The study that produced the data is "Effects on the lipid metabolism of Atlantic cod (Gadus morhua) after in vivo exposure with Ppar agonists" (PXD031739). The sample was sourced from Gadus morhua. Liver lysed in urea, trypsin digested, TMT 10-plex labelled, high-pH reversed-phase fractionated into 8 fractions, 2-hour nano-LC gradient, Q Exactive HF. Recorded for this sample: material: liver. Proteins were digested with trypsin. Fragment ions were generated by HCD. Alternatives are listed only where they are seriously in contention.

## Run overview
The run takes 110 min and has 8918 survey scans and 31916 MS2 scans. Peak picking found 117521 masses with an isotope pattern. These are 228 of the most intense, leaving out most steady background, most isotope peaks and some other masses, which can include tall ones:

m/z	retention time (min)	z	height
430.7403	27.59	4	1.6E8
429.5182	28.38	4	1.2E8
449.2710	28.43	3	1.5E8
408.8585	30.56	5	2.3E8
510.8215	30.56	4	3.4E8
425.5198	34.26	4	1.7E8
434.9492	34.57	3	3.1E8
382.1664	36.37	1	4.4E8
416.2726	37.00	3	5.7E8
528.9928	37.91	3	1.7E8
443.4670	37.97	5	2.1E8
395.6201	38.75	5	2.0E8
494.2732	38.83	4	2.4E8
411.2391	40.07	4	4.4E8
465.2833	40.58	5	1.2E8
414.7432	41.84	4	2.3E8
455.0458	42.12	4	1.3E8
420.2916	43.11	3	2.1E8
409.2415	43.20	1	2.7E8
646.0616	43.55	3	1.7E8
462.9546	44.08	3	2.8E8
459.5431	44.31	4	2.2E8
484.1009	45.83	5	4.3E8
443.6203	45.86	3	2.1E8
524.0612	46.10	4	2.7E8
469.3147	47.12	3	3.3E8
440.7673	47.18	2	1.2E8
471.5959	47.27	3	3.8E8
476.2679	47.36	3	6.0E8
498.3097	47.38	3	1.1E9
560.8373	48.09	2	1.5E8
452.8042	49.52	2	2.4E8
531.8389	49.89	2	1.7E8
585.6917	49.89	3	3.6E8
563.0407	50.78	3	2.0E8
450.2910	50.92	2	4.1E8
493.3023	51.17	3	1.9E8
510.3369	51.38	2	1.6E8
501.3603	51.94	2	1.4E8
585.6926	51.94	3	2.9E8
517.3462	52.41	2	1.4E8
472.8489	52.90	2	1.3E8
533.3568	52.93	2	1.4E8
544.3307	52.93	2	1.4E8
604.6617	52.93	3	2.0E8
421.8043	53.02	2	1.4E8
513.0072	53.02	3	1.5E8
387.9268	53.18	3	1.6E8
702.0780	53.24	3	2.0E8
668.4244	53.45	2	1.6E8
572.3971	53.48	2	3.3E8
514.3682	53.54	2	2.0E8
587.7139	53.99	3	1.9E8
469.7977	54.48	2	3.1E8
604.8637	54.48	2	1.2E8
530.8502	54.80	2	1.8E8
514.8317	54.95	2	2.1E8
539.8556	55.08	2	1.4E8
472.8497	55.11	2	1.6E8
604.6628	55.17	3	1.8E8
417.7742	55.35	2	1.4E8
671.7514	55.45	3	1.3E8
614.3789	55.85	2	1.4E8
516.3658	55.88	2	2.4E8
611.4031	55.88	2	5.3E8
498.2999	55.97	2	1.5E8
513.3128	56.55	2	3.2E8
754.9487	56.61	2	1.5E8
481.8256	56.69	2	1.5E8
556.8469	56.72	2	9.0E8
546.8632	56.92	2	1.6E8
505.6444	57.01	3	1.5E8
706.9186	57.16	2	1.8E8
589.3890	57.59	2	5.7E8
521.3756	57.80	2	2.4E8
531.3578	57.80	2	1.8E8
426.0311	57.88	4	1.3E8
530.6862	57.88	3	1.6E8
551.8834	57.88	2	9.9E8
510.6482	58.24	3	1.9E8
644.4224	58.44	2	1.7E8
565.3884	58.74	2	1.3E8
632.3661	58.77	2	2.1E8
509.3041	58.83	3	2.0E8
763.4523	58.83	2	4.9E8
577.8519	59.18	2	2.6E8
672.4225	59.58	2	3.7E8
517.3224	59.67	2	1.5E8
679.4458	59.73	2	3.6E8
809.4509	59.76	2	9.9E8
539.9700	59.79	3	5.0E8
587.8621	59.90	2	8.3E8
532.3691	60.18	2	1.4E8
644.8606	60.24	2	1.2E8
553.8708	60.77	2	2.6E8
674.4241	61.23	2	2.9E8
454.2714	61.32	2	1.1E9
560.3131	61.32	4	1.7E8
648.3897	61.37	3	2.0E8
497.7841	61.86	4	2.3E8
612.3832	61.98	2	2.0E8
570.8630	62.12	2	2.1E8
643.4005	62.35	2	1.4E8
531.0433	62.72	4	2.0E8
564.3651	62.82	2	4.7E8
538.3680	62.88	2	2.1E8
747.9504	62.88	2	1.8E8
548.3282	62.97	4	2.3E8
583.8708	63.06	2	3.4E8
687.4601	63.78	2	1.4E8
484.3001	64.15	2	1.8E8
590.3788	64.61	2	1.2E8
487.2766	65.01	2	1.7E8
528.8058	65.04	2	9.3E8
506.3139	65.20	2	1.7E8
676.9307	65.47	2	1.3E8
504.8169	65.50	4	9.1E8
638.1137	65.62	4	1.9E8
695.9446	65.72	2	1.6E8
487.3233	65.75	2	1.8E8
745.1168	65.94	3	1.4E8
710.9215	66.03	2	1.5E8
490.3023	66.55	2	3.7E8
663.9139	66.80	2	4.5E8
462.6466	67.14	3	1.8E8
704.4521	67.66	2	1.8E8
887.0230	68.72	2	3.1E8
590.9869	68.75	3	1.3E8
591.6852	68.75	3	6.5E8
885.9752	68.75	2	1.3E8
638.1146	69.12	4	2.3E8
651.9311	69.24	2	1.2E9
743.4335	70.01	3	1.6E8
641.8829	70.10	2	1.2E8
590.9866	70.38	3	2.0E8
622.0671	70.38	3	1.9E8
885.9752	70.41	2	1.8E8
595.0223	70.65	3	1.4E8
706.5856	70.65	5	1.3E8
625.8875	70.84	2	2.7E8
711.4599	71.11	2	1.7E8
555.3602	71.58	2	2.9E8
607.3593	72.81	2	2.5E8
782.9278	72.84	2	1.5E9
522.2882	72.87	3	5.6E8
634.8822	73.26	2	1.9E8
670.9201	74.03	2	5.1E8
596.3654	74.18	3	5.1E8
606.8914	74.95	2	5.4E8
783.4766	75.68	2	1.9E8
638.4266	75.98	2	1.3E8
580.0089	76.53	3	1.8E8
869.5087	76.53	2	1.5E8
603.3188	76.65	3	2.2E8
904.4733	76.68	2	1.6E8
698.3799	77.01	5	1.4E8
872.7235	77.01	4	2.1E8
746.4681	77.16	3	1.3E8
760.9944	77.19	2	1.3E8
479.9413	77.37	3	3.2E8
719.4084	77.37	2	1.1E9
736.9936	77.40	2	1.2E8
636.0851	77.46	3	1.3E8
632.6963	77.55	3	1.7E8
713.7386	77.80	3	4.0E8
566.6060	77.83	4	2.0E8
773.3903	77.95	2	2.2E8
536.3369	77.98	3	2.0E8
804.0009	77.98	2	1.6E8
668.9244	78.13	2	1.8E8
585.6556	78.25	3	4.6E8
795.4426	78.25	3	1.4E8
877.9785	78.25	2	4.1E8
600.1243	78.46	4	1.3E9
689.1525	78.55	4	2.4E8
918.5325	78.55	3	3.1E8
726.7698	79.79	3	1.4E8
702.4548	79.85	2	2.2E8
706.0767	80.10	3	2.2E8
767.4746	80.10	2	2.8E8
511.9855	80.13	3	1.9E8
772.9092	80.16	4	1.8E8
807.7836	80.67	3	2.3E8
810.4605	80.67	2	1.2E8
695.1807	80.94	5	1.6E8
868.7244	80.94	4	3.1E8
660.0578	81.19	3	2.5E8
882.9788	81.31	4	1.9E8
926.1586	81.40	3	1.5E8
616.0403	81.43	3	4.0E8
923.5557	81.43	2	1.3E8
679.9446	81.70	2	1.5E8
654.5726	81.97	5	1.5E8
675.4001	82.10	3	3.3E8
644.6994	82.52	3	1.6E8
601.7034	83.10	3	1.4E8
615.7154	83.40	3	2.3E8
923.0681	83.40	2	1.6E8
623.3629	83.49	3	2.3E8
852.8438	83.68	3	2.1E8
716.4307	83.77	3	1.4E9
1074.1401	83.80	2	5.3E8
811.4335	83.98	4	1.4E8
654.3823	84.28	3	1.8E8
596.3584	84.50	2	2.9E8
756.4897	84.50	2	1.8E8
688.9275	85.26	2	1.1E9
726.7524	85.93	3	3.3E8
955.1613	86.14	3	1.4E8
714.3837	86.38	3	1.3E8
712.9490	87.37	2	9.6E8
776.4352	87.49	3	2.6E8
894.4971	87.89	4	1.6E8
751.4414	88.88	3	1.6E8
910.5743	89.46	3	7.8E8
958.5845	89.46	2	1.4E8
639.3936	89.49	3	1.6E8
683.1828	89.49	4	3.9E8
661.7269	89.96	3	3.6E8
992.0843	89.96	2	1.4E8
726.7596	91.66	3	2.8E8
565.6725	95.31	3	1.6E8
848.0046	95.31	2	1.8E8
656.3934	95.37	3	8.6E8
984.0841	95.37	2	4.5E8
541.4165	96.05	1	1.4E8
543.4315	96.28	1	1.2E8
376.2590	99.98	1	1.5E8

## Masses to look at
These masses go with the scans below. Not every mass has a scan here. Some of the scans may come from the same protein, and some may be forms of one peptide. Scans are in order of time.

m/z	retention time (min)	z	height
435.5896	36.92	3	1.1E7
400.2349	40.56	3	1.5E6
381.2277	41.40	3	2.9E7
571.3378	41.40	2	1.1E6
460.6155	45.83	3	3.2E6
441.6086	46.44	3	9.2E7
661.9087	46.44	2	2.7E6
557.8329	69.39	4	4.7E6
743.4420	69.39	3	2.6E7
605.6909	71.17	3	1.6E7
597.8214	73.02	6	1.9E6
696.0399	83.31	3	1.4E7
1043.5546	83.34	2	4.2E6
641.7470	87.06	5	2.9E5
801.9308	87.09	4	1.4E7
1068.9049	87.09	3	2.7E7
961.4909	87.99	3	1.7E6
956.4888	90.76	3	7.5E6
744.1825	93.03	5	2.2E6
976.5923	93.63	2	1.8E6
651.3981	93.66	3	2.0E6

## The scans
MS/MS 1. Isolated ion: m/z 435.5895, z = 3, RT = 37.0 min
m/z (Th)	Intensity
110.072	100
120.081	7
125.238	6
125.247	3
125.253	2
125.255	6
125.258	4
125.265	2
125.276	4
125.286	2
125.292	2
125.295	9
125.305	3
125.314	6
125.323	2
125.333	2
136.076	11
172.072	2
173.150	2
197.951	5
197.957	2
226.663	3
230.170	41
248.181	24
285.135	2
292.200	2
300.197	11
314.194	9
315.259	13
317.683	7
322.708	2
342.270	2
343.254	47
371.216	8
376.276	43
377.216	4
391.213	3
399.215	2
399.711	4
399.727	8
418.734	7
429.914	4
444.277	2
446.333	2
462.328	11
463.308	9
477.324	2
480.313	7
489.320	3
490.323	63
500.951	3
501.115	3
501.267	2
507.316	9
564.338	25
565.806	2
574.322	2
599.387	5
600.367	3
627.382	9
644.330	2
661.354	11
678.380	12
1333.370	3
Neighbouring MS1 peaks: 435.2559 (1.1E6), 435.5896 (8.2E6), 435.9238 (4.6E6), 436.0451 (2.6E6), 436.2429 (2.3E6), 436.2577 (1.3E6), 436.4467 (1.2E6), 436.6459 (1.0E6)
Assignment: [+229.1629]-LFHNGMK[+229.1629]
Probability: 99%
Protein: Uncharacterized protein (A0A8C5C2K9)
Matched peaks: {"imm. H": 110.072, "imm. F": 120.081, "int(NG)": 172.072, "whole tag": 230.170, "int(FH)": 285.135, "b3^2": 314.194, "a1": 315.259, "b1": 343.254, "b4^2": 371.216, "y1": 376.276, "b5-17^2": 391.213, "y5-17^2": 399.711, "b5^2": 399.727, "prec-17^3": 429.914, "a2": 462.328, "b2": 490.323, "y2": 507.316, "y3": 564.338, "a3": 599.387, "b3": 627.382, "y4-17": 661.354, "y4": 678.380}

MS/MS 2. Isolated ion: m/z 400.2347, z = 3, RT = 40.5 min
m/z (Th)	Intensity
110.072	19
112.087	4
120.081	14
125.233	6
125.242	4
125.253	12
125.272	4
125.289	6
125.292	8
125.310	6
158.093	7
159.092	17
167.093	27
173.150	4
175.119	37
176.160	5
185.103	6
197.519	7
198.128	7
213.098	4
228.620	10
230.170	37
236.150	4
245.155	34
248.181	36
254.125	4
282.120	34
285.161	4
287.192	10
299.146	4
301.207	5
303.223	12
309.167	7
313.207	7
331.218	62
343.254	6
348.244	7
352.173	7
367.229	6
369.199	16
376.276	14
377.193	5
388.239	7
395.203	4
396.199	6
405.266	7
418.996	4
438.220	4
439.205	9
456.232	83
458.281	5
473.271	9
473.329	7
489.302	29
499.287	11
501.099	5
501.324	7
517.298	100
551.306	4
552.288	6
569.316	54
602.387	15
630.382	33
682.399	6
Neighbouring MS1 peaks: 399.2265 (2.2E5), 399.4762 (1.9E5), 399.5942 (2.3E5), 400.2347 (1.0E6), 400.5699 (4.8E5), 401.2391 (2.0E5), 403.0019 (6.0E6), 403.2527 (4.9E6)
Assignment: [+229.1629]-TWLLSH[+57.0215]R
Probability: 90%
Protein: Uncharacterized protein (A0A8C5C2K9)
Matched peaks: {"imm. H": 110.072, "imm. R-17": 112.087, "y1-17": 158.093, "imm. W": 159.092, "y1": 175.119, "y2^2": 185.103, "y3^2": 228.620, "whole tag": 230.170, "int(SH[+57.0215]-28)": 254.125, "int(SH[+57.0215])": 282.120, "y4^2": 285.161, "a1": 303.223, "b1": 331.218, "y2-17": 352.173, "y2": 369.199, "int(LSH[+57.0215]-18)": 377.193, "int(LSH[+57.0215])": 395.203, "y3-18": 438.220, "y3-17": 439.205, "y3": 456.232, "a2": 489.302, "b2-18": 499.287, "b2": 517.298, "y4-18": 551.306, "y4-17": 552.288, "y4": 569.316, "a3": 602.387, "b3": 630.382, "y5": 682.399}

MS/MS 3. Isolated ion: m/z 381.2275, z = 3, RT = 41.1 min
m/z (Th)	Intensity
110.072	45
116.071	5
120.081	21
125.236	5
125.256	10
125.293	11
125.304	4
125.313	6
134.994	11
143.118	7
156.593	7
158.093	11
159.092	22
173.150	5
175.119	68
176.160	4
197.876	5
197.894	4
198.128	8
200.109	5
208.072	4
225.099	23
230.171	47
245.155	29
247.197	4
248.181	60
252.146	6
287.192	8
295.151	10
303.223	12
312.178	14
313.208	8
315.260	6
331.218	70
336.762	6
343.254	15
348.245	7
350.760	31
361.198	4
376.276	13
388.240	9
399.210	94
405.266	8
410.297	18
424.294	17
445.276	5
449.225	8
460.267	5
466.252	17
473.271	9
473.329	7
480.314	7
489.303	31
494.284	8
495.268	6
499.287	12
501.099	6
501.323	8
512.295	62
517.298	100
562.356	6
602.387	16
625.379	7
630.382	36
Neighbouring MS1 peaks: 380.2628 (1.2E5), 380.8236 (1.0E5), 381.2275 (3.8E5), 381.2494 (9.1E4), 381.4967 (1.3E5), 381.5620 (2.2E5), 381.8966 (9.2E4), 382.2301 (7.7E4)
Against scan 2, this peptide measures about 57.02 Da lighter. The peaks in common include that scan's b1, b2, b3 and y1. Moved by the same mass, divided by the ion's charge: that scan's y2 to 312.178, y2^2 to 156.593, y3 to 399.210, y3^2 to 200.109, y4 to 512.295.
Assignment: [+229.1629]-TWLLSHR
Probability: 99%
Protein: Uncharacterized protein (A0A8C5C2K9)
Matched peaks: {"imm. H": 110.072, "y2^2": 156.593, "y1-17": 158.093, "imm. W": 159.092, "y1": 175.119, "y3^2": 200.109, "int(SH)": 225.099, "whole tag": 230.171, "y2-17": 295.151, "a1": 303.223, "y2": 312.178, "b1": 331.218, "y3": 399.210, "a2": 489.303, "y4-18": 494.284, "y4-17": 495.268, "b2-18": 499.287, "y4": 512.295, "b2": 517.298, "a3": 602.387, "y5": 625.379, "b3": 630.382}

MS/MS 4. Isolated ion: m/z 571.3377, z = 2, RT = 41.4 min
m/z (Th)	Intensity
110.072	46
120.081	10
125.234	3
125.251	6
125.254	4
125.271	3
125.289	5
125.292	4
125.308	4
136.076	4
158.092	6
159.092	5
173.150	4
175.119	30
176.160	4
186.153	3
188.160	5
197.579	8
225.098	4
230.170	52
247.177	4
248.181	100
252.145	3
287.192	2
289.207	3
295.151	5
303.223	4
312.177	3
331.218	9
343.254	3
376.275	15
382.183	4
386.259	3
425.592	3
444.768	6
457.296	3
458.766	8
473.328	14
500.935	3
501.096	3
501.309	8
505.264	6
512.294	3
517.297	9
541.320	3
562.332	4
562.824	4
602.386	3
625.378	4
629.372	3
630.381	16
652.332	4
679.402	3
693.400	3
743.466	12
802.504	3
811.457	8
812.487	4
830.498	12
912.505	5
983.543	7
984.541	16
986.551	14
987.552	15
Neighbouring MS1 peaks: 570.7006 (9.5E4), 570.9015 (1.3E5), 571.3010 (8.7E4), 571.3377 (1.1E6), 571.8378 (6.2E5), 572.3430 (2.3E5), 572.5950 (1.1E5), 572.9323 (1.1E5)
The same neutral mass as scan 3, at another charge and at about the same time. The peaks in common include that scan's b1, b2, b3, y1, y2, y4 and y5.
Assignment: [+229.1629]-TWLLSHR
Probability: 99%
Protein: Uncharacterized protein (A0A8C5C2K9)
Matched peaks: {"imm. H": 110.072, "y1-17": 158.092, "imm. W": 159.092, "y1": 175.119, "whole tag": 230.170, "y2-17": 295.151, "a1": 303.223, "y2": 312.177, "b1": 331.218, "y3-17": 382.183, "y4": 512.294, "b2": 517.297, "prec-18^2": 562.332, "prec-17^2": 562.824, "a3": 602.386, "y5": 625.378, "b3": 630.381, "b4": 743.466, "a5": 802.504, "y6": 811.457, "b5-18": 812.487, "b5": 830.498}

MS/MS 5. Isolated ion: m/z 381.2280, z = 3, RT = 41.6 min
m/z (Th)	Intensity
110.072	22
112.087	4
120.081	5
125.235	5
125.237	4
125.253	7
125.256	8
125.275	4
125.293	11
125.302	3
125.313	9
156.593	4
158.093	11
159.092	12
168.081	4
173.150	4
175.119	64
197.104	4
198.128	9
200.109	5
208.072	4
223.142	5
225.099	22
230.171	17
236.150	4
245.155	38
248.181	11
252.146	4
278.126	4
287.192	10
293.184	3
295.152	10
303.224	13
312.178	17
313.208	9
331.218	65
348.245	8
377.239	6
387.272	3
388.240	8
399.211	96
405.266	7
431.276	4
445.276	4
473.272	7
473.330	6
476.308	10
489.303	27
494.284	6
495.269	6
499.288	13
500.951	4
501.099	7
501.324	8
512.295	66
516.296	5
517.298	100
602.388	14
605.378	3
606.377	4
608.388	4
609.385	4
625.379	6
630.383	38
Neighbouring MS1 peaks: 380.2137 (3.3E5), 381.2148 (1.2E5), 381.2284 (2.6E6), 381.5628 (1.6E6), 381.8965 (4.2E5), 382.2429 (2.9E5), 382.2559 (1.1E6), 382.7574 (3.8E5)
Same neutral mass as scan 4, in a different charge state and at about the same time. Recurring here: scan 4's b1, b2, b3, y1, y2, y4 and y5.
Assignment: [+229.1629]-TWLLSHR
Probability: 99%
Protein: Uncharacterized protein (A0A8C5C2K9)
Matched peaks: {"imm. H": 110.072, "imm. R-17": 112.087, "y2^2": 156.593, "y1-17": 158.093, "imm. W": 159.092, "y1": 175.119, "int(SH-28)": 197.104, "y3^2": 200.109, "int(SH)": 225.099, "whole tag": 230.171, "y2-17": 295.152, "a1": 303.224, "y2": 312.178, "b1": 331.218, "y3": 399.211, "a2": 489.303, "y4-18": 494.284, "y4-17": 495.269, "b2-18": 499.288, "y4": 512.295, "b2": 517.298, "a3": 602.388, "y5": 625.379, "b3": 630.383}

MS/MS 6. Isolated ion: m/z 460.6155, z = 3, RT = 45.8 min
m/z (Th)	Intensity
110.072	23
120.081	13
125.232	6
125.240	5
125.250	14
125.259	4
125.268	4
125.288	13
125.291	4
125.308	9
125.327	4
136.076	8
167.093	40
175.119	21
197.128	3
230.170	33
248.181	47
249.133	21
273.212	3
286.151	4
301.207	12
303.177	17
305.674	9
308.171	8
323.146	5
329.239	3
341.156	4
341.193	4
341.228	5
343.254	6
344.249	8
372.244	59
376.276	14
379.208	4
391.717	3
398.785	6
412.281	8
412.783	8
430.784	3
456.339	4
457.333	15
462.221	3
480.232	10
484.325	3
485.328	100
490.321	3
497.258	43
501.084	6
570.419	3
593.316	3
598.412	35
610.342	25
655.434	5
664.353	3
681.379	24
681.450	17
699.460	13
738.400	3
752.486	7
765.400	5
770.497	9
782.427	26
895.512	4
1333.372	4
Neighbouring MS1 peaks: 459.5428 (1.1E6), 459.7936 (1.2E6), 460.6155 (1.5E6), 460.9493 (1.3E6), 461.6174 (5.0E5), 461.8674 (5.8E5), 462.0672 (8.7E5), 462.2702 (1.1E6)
Assignment: [+229.1629]-AALLTALH[+57.0215]QR
Probability: 90%
Protein: Uncharacterized protein (A0A8C5C2K9)
Matched peaks: {"imm. H": 110.072, "y1": 175.119, "whole tag": 230.170, "y3^2": 249.133, "a1": 273.212, "y2-17": 286.151, "b1": 301.207, "y2": 303.177, "y4^2": 305.674, "int(LH[+57.0215])": 308.171, "int(H[+57.0215]Q)": 323.146, "y5^2": 341.193, "a2": 344.249, "b2": 372.244, "int(ALH[+57.0215])": 379.208, "y6^2": 391.717, "a3": 457.333, "y3-17": 480.232, "b3": 485.328, "y3": 497.258, "a4": 570.419, "y4-17": 593.316, "b4": 598.412, "y4": 610.342, "y5-17": 664.353, "y5": 681.379, "b5-18": 681.450, "b5": 699.460, "b6-18": 752.486, "y6-17": 765.400, "b6": 770.497, "y6": 782.427, "y7": 895.512}

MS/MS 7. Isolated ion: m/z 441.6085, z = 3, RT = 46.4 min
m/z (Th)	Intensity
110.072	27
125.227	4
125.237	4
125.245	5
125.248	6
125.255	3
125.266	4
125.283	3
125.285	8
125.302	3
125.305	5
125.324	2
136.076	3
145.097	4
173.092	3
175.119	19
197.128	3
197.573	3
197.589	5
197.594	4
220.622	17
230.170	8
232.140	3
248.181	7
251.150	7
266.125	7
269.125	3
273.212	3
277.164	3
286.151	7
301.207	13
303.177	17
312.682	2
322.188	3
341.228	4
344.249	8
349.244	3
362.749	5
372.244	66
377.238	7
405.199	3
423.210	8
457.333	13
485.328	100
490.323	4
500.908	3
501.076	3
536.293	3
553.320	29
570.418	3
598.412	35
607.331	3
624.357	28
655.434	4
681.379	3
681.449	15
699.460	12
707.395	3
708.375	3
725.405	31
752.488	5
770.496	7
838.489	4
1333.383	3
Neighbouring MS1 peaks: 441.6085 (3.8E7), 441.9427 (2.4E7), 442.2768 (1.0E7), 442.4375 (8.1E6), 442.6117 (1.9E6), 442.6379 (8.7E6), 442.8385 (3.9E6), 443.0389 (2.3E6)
Compared with scan 6, the neutral mass is about 57.02 Da lighter. The peaks in common include that scan's b1, b2, b3, b4, b5, b6, y1 and y2. Shifted by that mass, divided by the ion's charge: scan 6's y3^2 to 220.622, y4 to 553.320, y4^2 to 277.164, y5 to 624.357, y5^2 to 312.682.
Assignment: [+229.1629]-AALLTALHQR
Probability: 99%
Protein: Uncharacterized protein (A0A8C5C2K9)
Matched peaks: {"imm. H": 110.072, "int(TA-28)": 145.097, "int(TA)": 173.092, "y1": 175.119, "y3^2": 220.622, "whole tag": 230.170, "int(LH)": 251.150, "int(HQ)": 266.125, "a1": 273.212, "y4^2": 277.164, "y2-17": 286.151, "b1": 301.207, "y2": 303.177, "y5^2": 312.682, "int(ALH)": 322.188, "a2": 344.249, "b2": 372.244, "y3-17": 423.210, "a3": 457.333, "b3": 485.328, "y4-17": 536.293, "y4": 553.320, "a4": 570.418, "b4": 598.412, "y5-17": 607.331, "y5": 624.357, "b5-18": 681.449, "b5": 699.460, "y6-18": 707.395, "y6-17": 708.375, "y6": 725.405, "b6-18": 752.488, "b6": 770.496, "y7": 838.489}

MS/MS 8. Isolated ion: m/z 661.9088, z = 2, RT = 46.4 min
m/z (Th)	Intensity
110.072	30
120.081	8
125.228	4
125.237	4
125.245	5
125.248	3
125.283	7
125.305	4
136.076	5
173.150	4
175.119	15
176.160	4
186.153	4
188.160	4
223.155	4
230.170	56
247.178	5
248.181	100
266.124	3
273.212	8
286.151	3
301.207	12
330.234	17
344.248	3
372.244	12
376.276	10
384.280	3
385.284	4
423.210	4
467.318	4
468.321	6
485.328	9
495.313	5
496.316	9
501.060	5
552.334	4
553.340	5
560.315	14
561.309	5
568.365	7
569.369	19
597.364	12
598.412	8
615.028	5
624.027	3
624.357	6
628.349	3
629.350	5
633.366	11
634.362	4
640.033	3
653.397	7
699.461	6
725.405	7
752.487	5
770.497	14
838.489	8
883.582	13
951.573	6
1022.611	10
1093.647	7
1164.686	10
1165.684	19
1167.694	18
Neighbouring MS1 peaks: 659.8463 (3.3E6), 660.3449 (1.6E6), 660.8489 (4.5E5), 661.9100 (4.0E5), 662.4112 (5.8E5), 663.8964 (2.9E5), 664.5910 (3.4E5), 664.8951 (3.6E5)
The same neutral mass as scan 7, at another charge and at about the same time. Recurring here: scan 7's b3, b4, b5, b6, y1, y5, y6 and y7.
Assignment: [+229.1629]-AALLTALHQR
Probability: 99%
Protein: Uncharacterized protein (A0A8C5C2K9)
Matched peaks: {"imm. H": 110.072, "y1": 175.119, "whole tag": 230.170, "a1": 273.212, "y2-17": 286.151, "b1": 301.207, "a2": 344.248, "b2": 372.244, "y3-17": 423.210, "b3-18": 467.318, "b3": 485.328, "b4": 598.412, "y5": 624.357, "prec-17^2": 653.397, "b5": 699.461, "y6": 725.405, "b6-18": 752.487, "b6": 770.497, "y7": 838.489, "b7": 883.582, "y8": 951.573, "y9": 1022.611}

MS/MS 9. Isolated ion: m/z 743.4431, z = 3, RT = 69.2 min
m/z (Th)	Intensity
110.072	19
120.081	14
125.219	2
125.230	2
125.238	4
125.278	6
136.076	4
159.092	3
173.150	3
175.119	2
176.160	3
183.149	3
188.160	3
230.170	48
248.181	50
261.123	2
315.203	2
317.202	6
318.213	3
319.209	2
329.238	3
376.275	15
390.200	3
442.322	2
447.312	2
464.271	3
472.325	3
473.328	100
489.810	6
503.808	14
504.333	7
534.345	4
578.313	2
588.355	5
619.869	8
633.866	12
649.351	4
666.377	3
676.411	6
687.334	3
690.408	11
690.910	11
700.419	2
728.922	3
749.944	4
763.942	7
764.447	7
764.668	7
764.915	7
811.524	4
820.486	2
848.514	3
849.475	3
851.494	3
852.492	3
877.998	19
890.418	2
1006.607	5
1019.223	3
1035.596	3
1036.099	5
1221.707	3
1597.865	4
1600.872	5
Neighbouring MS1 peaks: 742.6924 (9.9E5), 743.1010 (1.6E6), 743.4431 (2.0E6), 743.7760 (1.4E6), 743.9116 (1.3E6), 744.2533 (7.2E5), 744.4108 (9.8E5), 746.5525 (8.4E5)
Assignment: [+229.1629]-SFGGAK[+229.1629]PYIFIDPK[+229.1629] at M+1
Probability: 99%
Protein: Uncharacterized protein (A0A8C5C2K9)
Matched peaks: {"imm. F": 120.081, "imm. Y": 136.076, "whole tag": 230.170, "int(PY)": 261.123, "b1": 317.202, "y1": 376.275, "b2": 464.271, "y2": 473.328, "b6^2": 503.808, "b4": 578.313, "y3": 588.355, "b8^2": 633.866, "b5": 649.351, "b9^2": 690.408, "b9^2 iso1": 690.910, "b10^2": 763.942, "b10^2 iso1": 764.447, "b11^2": 820.486, "y5": 848.514, "b12^2": 877.998, "b6": 1006.607, "y8": 1221.707}

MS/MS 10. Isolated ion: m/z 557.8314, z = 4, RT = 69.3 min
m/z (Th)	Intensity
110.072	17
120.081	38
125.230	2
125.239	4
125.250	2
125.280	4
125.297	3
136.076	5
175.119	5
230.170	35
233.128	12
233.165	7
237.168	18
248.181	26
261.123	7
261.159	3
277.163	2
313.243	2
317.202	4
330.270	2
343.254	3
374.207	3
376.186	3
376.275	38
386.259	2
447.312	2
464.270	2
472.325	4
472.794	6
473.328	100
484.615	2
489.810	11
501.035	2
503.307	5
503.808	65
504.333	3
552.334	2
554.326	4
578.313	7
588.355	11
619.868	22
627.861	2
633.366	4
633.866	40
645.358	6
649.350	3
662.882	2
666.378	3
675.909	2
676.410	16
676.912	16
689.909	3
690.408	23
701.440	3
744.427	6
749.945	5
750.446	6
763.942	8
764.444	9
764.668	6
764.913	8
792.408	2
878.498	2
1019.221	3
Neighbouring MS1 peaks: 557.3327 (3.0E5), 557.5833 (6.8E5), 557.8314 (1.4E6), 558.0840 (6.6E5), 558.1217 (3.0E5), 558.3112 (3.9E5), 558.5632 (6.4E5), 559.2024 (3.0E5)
Assignment: [+229.1629]-SFGGAK[+229.1629]PYIFIDPK[+229.1629] at M+1
Probability: 99%
Protein: Uncharacterized protein (A0A8C5C2K9)
Matched peaks: {"imm. F": 120.081, "imm. Y": 136.076, "whole tag": 230.170, "int(PY-28)": 233.128, "int(IF-28)": 233.165, "y2^2": 237.168, "int(PY)": 261.123, "int(IF)": 261.159, "b1": 317.202, "int(PYI)": 374.207, "int(FID)": 376.186, "y1": 376.275, "b2": 464.270, "y2": 473.328, "b6^2": 503.808, "b7^2": 552.334, "b4": 578.313, "y3": 588.355, "b8^2": 633.866, "b5": 649.350, "b9^2": 690.408, "y4": 701.440, "b10^2": 763.942, "b10^2 iso1": 764.444}

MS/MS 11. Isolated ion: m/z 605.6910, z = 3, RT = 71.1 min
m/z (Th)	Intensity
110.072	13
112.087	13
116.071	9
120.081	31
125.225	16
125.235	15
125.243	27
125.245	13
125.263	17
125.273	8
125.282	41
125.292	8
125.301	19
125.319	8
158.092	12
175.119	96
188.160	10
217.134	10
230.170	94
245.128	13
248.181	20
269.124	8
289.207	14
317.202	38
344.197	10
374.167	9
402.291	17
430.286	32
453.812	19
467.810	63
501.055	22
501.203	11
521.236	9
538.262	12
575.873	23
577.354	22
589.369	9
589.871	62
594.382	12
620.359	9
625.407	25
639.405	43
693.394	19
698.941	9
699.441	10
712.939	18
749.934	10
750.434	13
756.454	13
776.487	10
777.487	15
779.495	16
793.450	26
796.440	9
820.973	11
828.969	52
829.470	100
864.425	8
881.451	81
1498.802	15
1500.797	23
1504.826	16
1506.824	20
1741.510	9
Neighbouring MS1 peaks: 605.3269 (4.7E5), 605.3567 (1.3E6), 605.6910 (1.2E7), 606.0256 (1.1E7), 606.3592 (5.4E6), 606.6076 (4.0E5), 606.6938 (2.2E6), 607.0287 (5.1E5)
Assignment: [+229.1629]-SIFK[+229.1629]PFVFSER
Probability: 99%
Protein: Secernin-2 (A0A8C4ZH66)
Matched peaks: {"imm. R-17": 112.087, "imm. F": 120.081, "y1-17": 158.092, "y1": 175.119, "int(PF-28)": 217.134, "whole tag": 230.170, "int(PF)": 245.128, "a1": 289.207, "b1": 317.202, "int(PFV)": 344.197, "y3-17": 374.167, "a2": 402.291, "b2": 430.286, "b4^2": 467.810, "y4-17": 521.236, "y4": 538.262, "b3": 577.354, "b6^2": 589.871, "b7^2": 639.405, "y9^2": 693.394, "b8^2": 712.939, "y10^2": 749.934, "y10^2 iso1": 750.434, "b9^2": 756.454, "b10^2": 820.973, "y7-17": 864.425, "y7": 881.451}

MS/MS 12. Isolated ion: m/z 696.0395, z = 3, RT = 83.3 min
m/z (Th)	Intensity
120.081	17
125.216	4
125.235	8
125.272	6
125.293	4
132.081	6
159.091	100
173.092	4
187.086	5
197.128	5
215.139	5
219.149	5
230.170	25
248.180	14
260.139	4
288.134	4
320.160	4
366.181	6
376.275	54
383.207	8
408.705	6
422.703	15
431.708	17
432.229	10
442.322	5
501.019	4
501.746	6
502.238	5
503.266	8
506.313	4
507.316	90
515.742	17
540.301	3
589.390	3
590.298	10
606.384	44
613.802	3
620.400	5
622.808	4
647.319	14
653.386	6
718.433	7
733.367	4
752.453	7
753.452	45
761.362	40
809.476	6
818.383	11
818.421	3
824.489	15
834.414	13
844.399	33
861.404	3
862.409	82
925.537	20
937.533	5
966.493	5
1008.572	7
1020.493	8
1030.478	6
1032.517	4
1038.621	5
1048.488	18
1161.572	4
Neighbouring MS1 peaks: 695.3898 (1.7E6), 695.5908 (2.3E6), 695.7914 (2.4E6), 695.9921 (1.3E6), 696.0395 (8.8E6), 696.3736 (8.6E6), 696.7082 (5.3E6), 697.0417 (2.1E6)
Assignment: [+229.1629]-SDASGNTWLTAFVMK[+229.1629]
Probability: 99%
Protein: Uncharacterized protein (A0A8C5C2K9)
Matched peaks: {"imm. F": 120.081, "imm. W": 159.091, "int(TA)": 173.092, "int(LT-18)": 197.128, "int(LT)": 215.139, "whole tag": 230.170, "int(TW-28)": 260.139, "int(TW)": 288.134, "int(TAF)": 320.160, "y1": 376.275, "b2": 432.229, "b3": 503.266, "y2": 507.316, "b4": 590.298, "y3": 606.384, "b5": 647.319, "a6": 733.367, "y4": 753.452, "b6": 761.362, "y5": 824.489, "a7": 834.414, "b7-18": 844.399, "b7": 862.409, "y6": 925.537, "a8": 1020.493, "b8-18": 1030.478, "y7": 1038.621, "b8": 1048.488, "b9": 1161.572}

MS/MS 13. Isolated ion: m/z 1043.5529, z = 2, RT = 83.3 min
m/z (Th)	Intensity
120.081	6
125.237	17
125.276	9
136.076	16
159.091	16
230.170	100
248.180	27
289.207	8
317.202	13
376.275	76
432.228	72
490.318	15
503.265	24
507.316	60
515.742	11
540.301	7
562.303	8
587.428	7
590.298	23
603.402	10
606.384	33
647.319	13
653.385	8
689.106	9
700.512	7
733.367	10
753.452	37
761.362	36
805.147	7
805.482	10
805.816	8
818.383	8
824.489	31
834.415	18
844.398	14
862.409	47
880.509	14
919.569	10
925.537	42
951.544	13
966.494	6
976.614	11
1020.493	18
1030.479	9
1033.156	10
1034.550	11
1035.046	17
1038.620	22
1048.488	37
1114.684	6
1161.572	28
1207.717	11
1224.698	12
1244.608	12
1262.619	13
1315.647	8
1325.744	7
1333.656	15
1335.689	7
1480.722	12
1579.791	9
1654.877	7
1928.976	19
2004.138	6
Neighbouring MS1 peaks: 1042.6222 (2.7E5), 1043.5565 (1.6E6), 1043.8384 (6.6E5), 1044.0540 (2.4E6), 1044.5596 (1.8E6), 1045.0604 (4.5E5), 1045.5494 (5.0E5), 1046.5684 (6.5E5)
Same neutral mass as scan 12, in a different charge state and at about the same time. The peaks in common include scan 12's b9, y1, y2, y3, y4, y5, y6 and y7.
Assignment: [+229.1629]-SDASGNTWLTAFVMK[+229.1629]
Probability: 99%
Protein: Uncharacterized protein (A0A8C5C2K9)
Matched peaks: {"imm. F": 120.081, "imm. W": 159.091, "whole tag": 230.170, "a1": 289.207, "b1": 317.202, "y1": 376.275, "b2": 432.228, "b3": 503.265, "y2": 507.316, "a4": 562.303, "b4": 590.298, "y3": 606.384, "b5": 647.319, "a6": 733.367, "y4": 753.452, "b6": 761.362, "y5": 824.489, "a7": 834.415, "b7-18": 844.398, "b7": 862.409, "y6": 925.537, "a8": 1020.493, "b8-18": 1030.479, "prec-18^2": 1034.550, "prec-17^2": 1035.046, "y7": 1038.620, "b8": 1048.488, "b9": 1161.572, "y8": 1224.698, "b10-18": 1244.608, "b10": 1262.619, "b11-18": 1315.647, "y9": 1325.744, "b11": 1333.656, "b12": 1480.722, "b13": 1579.791, "y13": 1654.877}

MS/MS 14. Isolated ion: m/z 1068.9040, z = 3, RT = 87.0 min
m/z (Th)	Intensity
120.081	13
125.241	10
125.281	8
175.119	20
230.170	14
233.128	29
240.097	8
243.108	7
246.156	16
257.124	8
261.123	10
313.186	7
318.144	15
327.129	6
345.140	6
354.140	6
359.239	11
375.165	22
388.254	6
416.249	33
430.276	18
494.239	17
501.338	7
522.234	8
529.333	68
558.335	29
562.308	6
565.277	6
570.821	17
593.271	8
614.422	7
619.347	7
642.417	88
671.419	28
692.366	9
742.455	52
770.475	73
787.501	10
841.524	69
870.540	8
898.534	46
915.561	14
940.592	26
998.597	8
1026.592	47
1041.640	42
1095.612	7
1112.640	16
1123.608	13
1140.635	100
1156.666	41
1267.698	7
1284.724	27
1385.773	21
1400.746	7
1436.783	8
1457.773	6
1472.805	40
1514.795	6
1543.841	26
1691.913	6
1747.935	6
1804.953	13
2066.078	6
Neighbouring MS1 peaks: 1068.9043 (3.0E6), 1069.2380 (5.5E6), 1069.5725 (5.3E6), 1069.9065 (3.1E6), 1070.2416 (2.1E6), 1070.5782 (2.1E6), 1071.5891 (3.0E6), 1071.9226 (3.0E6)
Assignment: [+229.1629]-WLIQQQNPYGGFASTQDTVVALQALAR
Probability: 99%
Protein: Uncharacterized protein (A0A8C5C2K9)
Matched peaks: {"imm. F": 120.081, "y1": 175.119, "whole tag": 230.170, "int(PY-28)": 233.128, "int(QN)": 243.108, "y2": 246.156, "int(QQ)": 257.124, "int(PY)": 261.123, "int(ALQ)": 313.186, "int(PYG)": 318.144, "int(TQD-18)": 327.129, "int(TQD)": 345.140, "y3": 359.239, "int(NPY)": 375.165, "a1": 388.254, "b1": 416.249, "y4": 430.276, "a2": 501.338, "int(PYGGF)": 522.234, "b2": 529.333, "y5": 558.335, "int(PYGGFA)": 593.271, "a3": 614.422, "b3": 642.417, "y6": 671.419, "y7": 742.455, "b4": 770.475, "y8": 841.524, "a5": 870.540, "b5": 898.534, "y9": 940.592, "a6": 998.597, "b6": 1026.592, "y10": 1041.640, "a7": 1112.640, "b7-17": 1123.608, "b7": 1140.635, "y11": 1156.666, "y12-17": 1267.698, "y12": 1284.724, "y13": 1385.773, "b9": 1400.746, "b10": 1457.773, "y14": 1472.805, "b11": 1514.795, "y15": 1543.841, "y17": 1747.935, "y18": 1804.953}

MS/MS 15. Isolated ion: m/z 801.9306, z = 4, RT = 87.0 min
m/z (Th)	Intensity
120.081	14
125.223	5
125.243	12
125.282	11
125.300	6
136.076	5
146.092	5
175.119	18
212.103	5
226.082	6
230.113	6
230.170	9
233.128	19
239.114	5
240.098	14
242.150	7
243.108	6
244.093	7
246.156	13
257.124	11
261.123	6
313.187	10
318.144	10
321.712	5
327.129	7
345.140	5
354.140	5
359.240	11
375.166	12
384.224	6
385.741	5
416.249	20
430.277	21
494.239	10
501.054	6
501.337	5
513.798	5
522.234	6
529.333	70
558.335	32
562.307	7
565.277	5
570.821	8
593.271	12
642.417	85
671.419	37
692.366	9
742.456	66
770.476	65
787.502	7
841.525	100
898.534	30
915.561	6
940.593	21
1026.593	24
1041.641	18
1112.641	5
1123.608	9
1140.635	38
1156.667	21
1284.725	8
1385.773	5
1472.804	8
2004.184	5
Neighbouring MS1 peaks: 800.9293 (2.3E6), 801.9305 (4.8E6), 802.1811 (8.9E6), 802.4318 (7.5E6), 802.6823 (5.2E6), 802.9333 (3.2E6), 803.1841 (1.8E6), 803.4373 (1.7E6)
Same neutral mass as scan 14, in a different charge state and at about the same time. Recurring here: that scan's y7, y8, y9, y10, y11, y12, y13 and y14.
Assignment: [+229.1629]-WLIQQQNPYGGFASTQDTVVALQALAR
Probability: 99%
Protein: Uncharacterized protein (A0A8C5C2K9)
Matched peaks: {"imm. F": 120.081, "imm. Y": 136.076, "y1": 175.119, "int(NP)": 212.103, "int(TQ)": 230.113, "whole tag": 230.170, "int(PY-28)": 233.128, "int(IQ)": 242.150, "int(QN)": 243.108, "int(QD)": 244.093, "y2": 246.156, "int(QQ)": 257.124, "int(PY)": 261.123, "int(ALQ)": 313.187, "int(PYG)": 318.144, "int(TQD-18)": 327.129, "int(TQD)": 345.140, "y3": 359.240, "int(NPY)": 375.166, "int(ALQA)": 384.224, "b1": 416.249, "y4": 430.277, "a2": 501.337, "int(PYGGF)": 522.234, "b2": 529.333, "y5": 558.335, "int(PYGGFA)": 593.271, "b3": 642.417, "y6": 671.419, "y7": 742.456, "b4": 770.476, "y8": 841.525, "b5": 898.534, "y9": 940.593, "b6": 1026.593, "y10": 1041.641, "a7": 1112.641, "b7-17": 1123.608, "b7": 1140.635, "y11": 1156.667, "y12": 1284.725, "y13": 1385.773, "y14": 1472.804}

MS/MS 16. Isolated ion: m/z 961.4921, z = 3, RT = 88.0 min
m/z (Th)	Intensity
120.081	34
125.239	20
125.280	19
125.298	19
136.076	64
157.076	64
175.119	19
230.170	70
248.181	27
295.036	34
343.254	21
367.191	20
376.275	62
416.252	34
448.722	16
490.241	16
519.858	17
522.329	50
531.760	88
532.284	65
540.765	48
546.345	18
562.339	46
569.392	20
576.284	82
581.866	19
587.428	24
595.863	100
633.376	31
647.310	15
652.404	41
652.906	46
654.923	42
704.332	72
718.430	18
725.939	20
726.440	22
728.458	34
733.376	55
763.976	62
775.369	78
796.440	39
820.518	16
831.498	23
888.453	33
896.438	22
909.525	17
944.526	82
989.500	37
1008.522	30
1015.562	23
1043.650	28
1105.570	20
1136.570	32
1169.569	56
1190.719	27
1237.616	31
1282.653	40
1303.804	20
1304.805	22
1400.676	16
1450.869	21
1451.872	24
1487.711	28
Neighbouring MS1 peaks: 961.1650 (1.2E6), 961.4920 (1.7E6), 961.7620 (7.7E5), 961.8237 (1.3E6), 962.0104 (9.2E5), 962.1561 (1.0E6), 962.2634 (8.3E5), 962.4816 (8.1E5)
Assignment: [+229.1629]-LENM[+15.9949]YTTALLSYTFTLAGDQQTR
Probability: 90%
Protein: Uncharacterized protein (A0A8C5C2K9)
Matched peaks: {"imm. F": 120.081, "imm. Y": 136.076, "y1": 175.119, "whole tag": 230.170, "b1": 343.254, "y4": 532.284, "y5": 647.310, "y6": 704.332, "b4": 733.376, "y7": 775.369, "y8": 888.453, "b5": 896.438, "y9": 989.500, "b8-64": 1105.570, "y10": 1136.570, "b8": 1169.569, "y11": 1237.616, "b9": 1282.653, "y12": 1400.676, "y13": 1487.711}

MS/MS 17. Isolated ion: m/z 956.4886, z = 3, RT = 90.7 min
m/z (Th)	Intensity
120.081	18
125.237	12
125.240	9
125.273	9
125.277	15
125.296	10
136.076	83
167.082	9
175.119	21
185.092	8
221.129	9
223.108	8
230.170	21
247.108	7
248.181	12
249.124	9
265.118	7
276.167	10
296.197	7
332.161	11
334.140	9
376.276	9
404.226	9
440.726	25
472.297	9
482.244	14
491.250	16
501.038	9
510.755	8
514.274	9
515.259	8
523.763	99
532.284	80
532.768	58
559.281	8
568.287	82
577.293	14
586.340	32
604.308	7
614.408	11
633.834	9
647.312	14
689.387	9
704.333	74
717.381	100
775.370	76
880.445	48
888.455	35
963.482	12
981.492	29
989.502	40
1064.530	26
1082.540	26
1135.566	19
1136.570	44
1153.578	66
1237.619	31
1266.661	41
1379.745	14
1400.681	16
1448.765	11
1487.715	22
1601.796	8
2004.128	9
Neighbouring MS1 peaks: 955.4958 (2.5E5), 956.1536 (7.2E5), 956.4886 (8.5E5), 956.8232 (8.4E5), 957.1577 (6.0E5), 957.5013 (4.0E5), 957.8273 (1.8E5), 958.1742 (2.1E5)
Assignment: [+229.1629]-LENMYTTALLSYTFTLAGDQQTR at M+1
Probability: 99%
Protein: Uncharacterized protein (A0A8C5C2K9)
Matched peaks: {"imm. F": 120.081, "imm. Y": 136.076, "y1": 175.119, "int(TF-28)": 221.129, "whole tag": 230.170, "int(YT-18)": 247.108, "int(TF)": 249.124, "int(YT)": 265.118, "y2": 276.167, "y3": 404.226, "b2": 472.297, "y4-18": 514.274, "y4-17": 515.259, "y4": 532.284, "b3": 586.340, "y5": 647.312, "a4": 689.387, "y6": 704.333, "b4": 717.381, "y7": 775.370, "b5": 880.445, "y8": 888.455, "b6-18": 963.482, "b6": 981.492, "y9": 989.502, "b7-18": 1064.530, "b7": 1082.540, "b8-18": 1135.566, "y10": 1136.570, "b8": 1153.578, "y11": 1237.619, "b9": 1266.661, "b10": 1379.745, "y12": 1400.681, "b11-18": 1448.765, "y13": 1487.715}

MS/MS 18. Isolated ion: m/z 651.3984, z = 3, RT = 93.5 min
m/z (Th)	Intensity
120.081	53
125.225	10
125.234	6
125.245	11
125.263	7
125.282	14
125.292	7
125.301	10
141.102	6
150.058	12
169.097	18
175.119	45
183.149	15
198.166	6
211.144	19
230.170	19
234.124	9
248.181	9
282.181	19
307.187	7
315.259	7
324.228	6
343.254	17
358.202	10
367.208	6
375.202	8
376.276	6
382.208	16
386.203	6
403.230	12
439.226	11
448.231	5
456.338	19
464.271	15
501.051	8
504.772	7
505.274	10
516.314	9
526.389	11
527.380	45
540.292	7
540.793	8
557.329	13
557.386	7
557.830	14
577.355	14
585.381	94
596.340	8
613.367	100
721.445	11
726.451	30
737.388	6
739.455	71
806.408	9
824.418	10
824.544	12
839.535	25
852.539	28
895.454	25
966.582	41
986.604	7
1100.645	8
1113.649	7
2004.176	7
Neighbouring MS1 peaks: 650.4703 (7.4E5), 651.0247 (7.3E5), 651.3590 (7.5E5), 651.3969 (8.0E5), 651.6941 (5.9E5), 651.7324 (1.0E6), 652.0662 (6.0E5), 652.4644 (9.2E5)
Assignment: [+229.1629]-ILEPGLNFLIPILDR
Probability: 99%
Protein: Band 7 domain-containing protein (stoml2, A0A8C5AG21)
Matched peaks: {"imm. F": 120.081, "y1": 175.119, "int(IP-28)": 183.149, "int(IP)": 211.144, "whole tag": 230.170, "y5^2": 307.187, "a1": 315.259, "int(LIP)": 324.228, "b1": 343.254, "int(LNF)": 375.202, "int(PGLN)": 382.208, "y3-17": 386.203, "y3": 403.230, "b2": 456.338, "y4": 516.314, "a3": 557.386, "b3": 585.381, "y5-17": 596.340, "y5": 613.367, "b5-18": 721.445, "y6": 726.451, "b5": 739.455, "a6": 824.544, "y7": 839.535, "b6": 852.539, "b7": 966.582, "y8": 986.604, "y9": 1100.645, "b8": 1113.649}

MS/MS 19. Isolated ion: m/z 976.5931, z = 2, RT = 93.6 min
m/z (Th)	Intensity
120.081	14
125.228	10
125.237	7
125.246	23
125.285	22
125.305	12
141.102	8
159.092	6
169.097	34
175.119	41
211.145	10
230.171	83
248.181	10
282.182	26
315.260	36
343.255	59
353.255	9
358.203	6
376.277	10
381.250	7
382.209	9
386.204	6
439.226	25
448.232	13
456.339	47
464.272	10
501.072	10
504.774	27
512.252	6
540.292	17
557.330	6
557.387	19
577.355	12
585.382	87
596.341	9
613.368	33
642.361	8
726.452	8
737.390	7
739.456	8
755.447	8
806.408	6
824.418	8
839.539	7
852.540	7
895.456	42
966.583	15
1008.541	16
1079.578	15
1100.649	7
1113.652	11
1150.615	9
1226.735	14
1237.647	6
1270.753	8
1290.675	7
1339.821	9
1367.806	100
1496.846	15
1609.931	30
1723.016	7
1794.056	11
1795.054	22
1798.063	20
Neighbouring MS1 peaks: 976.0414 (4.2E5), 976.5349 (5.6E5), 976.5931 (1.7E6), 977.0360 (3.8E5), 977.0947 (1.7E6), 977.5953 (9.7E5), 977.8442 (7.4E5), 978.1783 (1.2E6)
The same neutral mass as scan 18, in a different charge state and at about the same time. The peaks in common include scan 18's b6, b7, b8, y1, y5, y6, y7 and y9.
Assignment: [+229.1629]-ILEPGLNFLIPILDR
Probability: 99%
Protein: Band 7 domain-containing protein (stoml2, A0A8C5AG21)
Matched peaks: {"imm. F": 120.081, "y1": 175.119, "int(IP)": 211.145, "whole tag": 230.171, "a1": 315.260, "b1": 343.255, "int(PGLN)": 382.209, "y3-17": 386.204, "b2": 456.339, "a3": 557.387, "b3": 585.382, "y5-17": 596.341, "y5": 613.368, "int(PGLNFL)": 642.361, "y6": 726.452, "b5": 739.456, "y7": 839.539, "b6": 852.540, "b7": 966.583, "y9": 1100.649, "b8": 1113.652, "b9": 1226.735, "y11": 1270.753, "b10": 1339.821, "y12": 1367.806, "y13": 1496.846, "y14": 1609.931}

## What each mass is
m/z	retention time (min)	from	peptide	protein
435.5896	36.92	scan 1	[+229.1629]-LFHNGMK[+229.1629]	Uncharacterized protein (A0A8C5C2K9)
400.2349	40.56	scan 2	[+229.1629]-TWLLSH[+57.0215]R	Uncharacterized protein (A0A8C5C2K9)
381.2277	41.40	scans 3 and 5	[+229.1629]-TWLLSHR	Uncharacterized protein (A0A8C5C2K9)
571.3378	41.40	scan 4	[+229.1629]-TWLLSHR	Uncharacterized protein (A0A8C5C2K9)
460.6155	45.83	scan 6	[+229.1629]-AALLTALH[+57.0215]QR	Uncharacterized protein (A0A8C5C2K9)
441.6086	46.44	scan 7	[+229.1629]-AALLTALHQR	Uncharacterized protein (A0A8C5C2K9)
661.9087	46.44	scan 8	[+229.1629]-AALLTALHQR	Uncharacterized protein (A0A8C5C2K9)
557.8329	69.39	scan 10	[+229.1629]-SFGGAK[+229.1629]PYIFIDPK[+229.1629] at M+1	Uncharacterized protein (A0A8C5C2K9)
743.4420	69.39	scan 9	[+229.1629]-SFGGAK[+229.1629]PYIFIDPK[+229.1629] at M+1	Uncharacterized protein (A0A8C5C2K9)
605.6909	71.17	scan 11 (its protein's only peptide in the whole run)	[+229.1629]-SIFK[+229.1629]PFVFSER	Secernin-2 (A0A8C4ZH66) (rests on one peptide)
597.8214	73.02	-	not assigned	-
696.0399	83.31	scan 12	[+229.1629]-SDASGNTWLTAFVMK[+229.1629]	Uncharacterized protein (A0A8C5C2K9)
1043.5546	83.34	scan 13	[+229.1629]-SDASGNTWLTAFVMK[+229.1629]	Uncharacterized protein (A0A8C5C2K9)
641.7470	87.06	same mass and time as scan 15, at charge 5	[+229.1629]-WLIQQQNPYGGFASTQDTVVALQALAR	Uncharacterized protein (A0A8C5C2K9)
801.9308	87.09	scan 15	[+229.1629]-WLIQQQNPYGGFASTQDTVVALQALAR	Uncharacterized protein (A0A8C5C2K9)
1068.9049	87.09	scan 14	[+229.1629]-WLIQQQNPYGGFASTQDTVVALQALAR	Uncharacterized protein (A0A8C5C2K9)
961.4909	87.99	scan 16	[+229.1629]-LENM[+15.9949]YTTALLSYTFTLAGDQQTR	Uncharacterized protein (A0A8C5C2K9)
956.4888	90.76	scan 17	[+229.1629]-LENMYTTALLSYTFTLAGDQQTR at M+1	Uncharacterized protein (A0A8C5C2K9)
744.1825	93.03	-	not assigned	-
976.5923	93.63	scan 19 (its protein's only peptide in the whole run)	[+229.1629]-ILEPGLNFLIPILDR	stoml2 (rests on one peptide)
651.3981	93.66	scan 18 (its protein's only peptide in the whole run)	[+229.1629]-ILEPGLNFLIPILDR	stoml2 (rests on one peptide)

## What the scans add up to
- Scans 1, 2, 3, 4, 5, 6, 7, 8, 9, 10, 12, 13, 14, 15, 16 and 17: 7 peptides of Uncharacterized protein (A0A8C5C2K9). These scans cover residues 784-812, 819-825, 837-843, 887-919 and 976-1002 of its 1206 residues.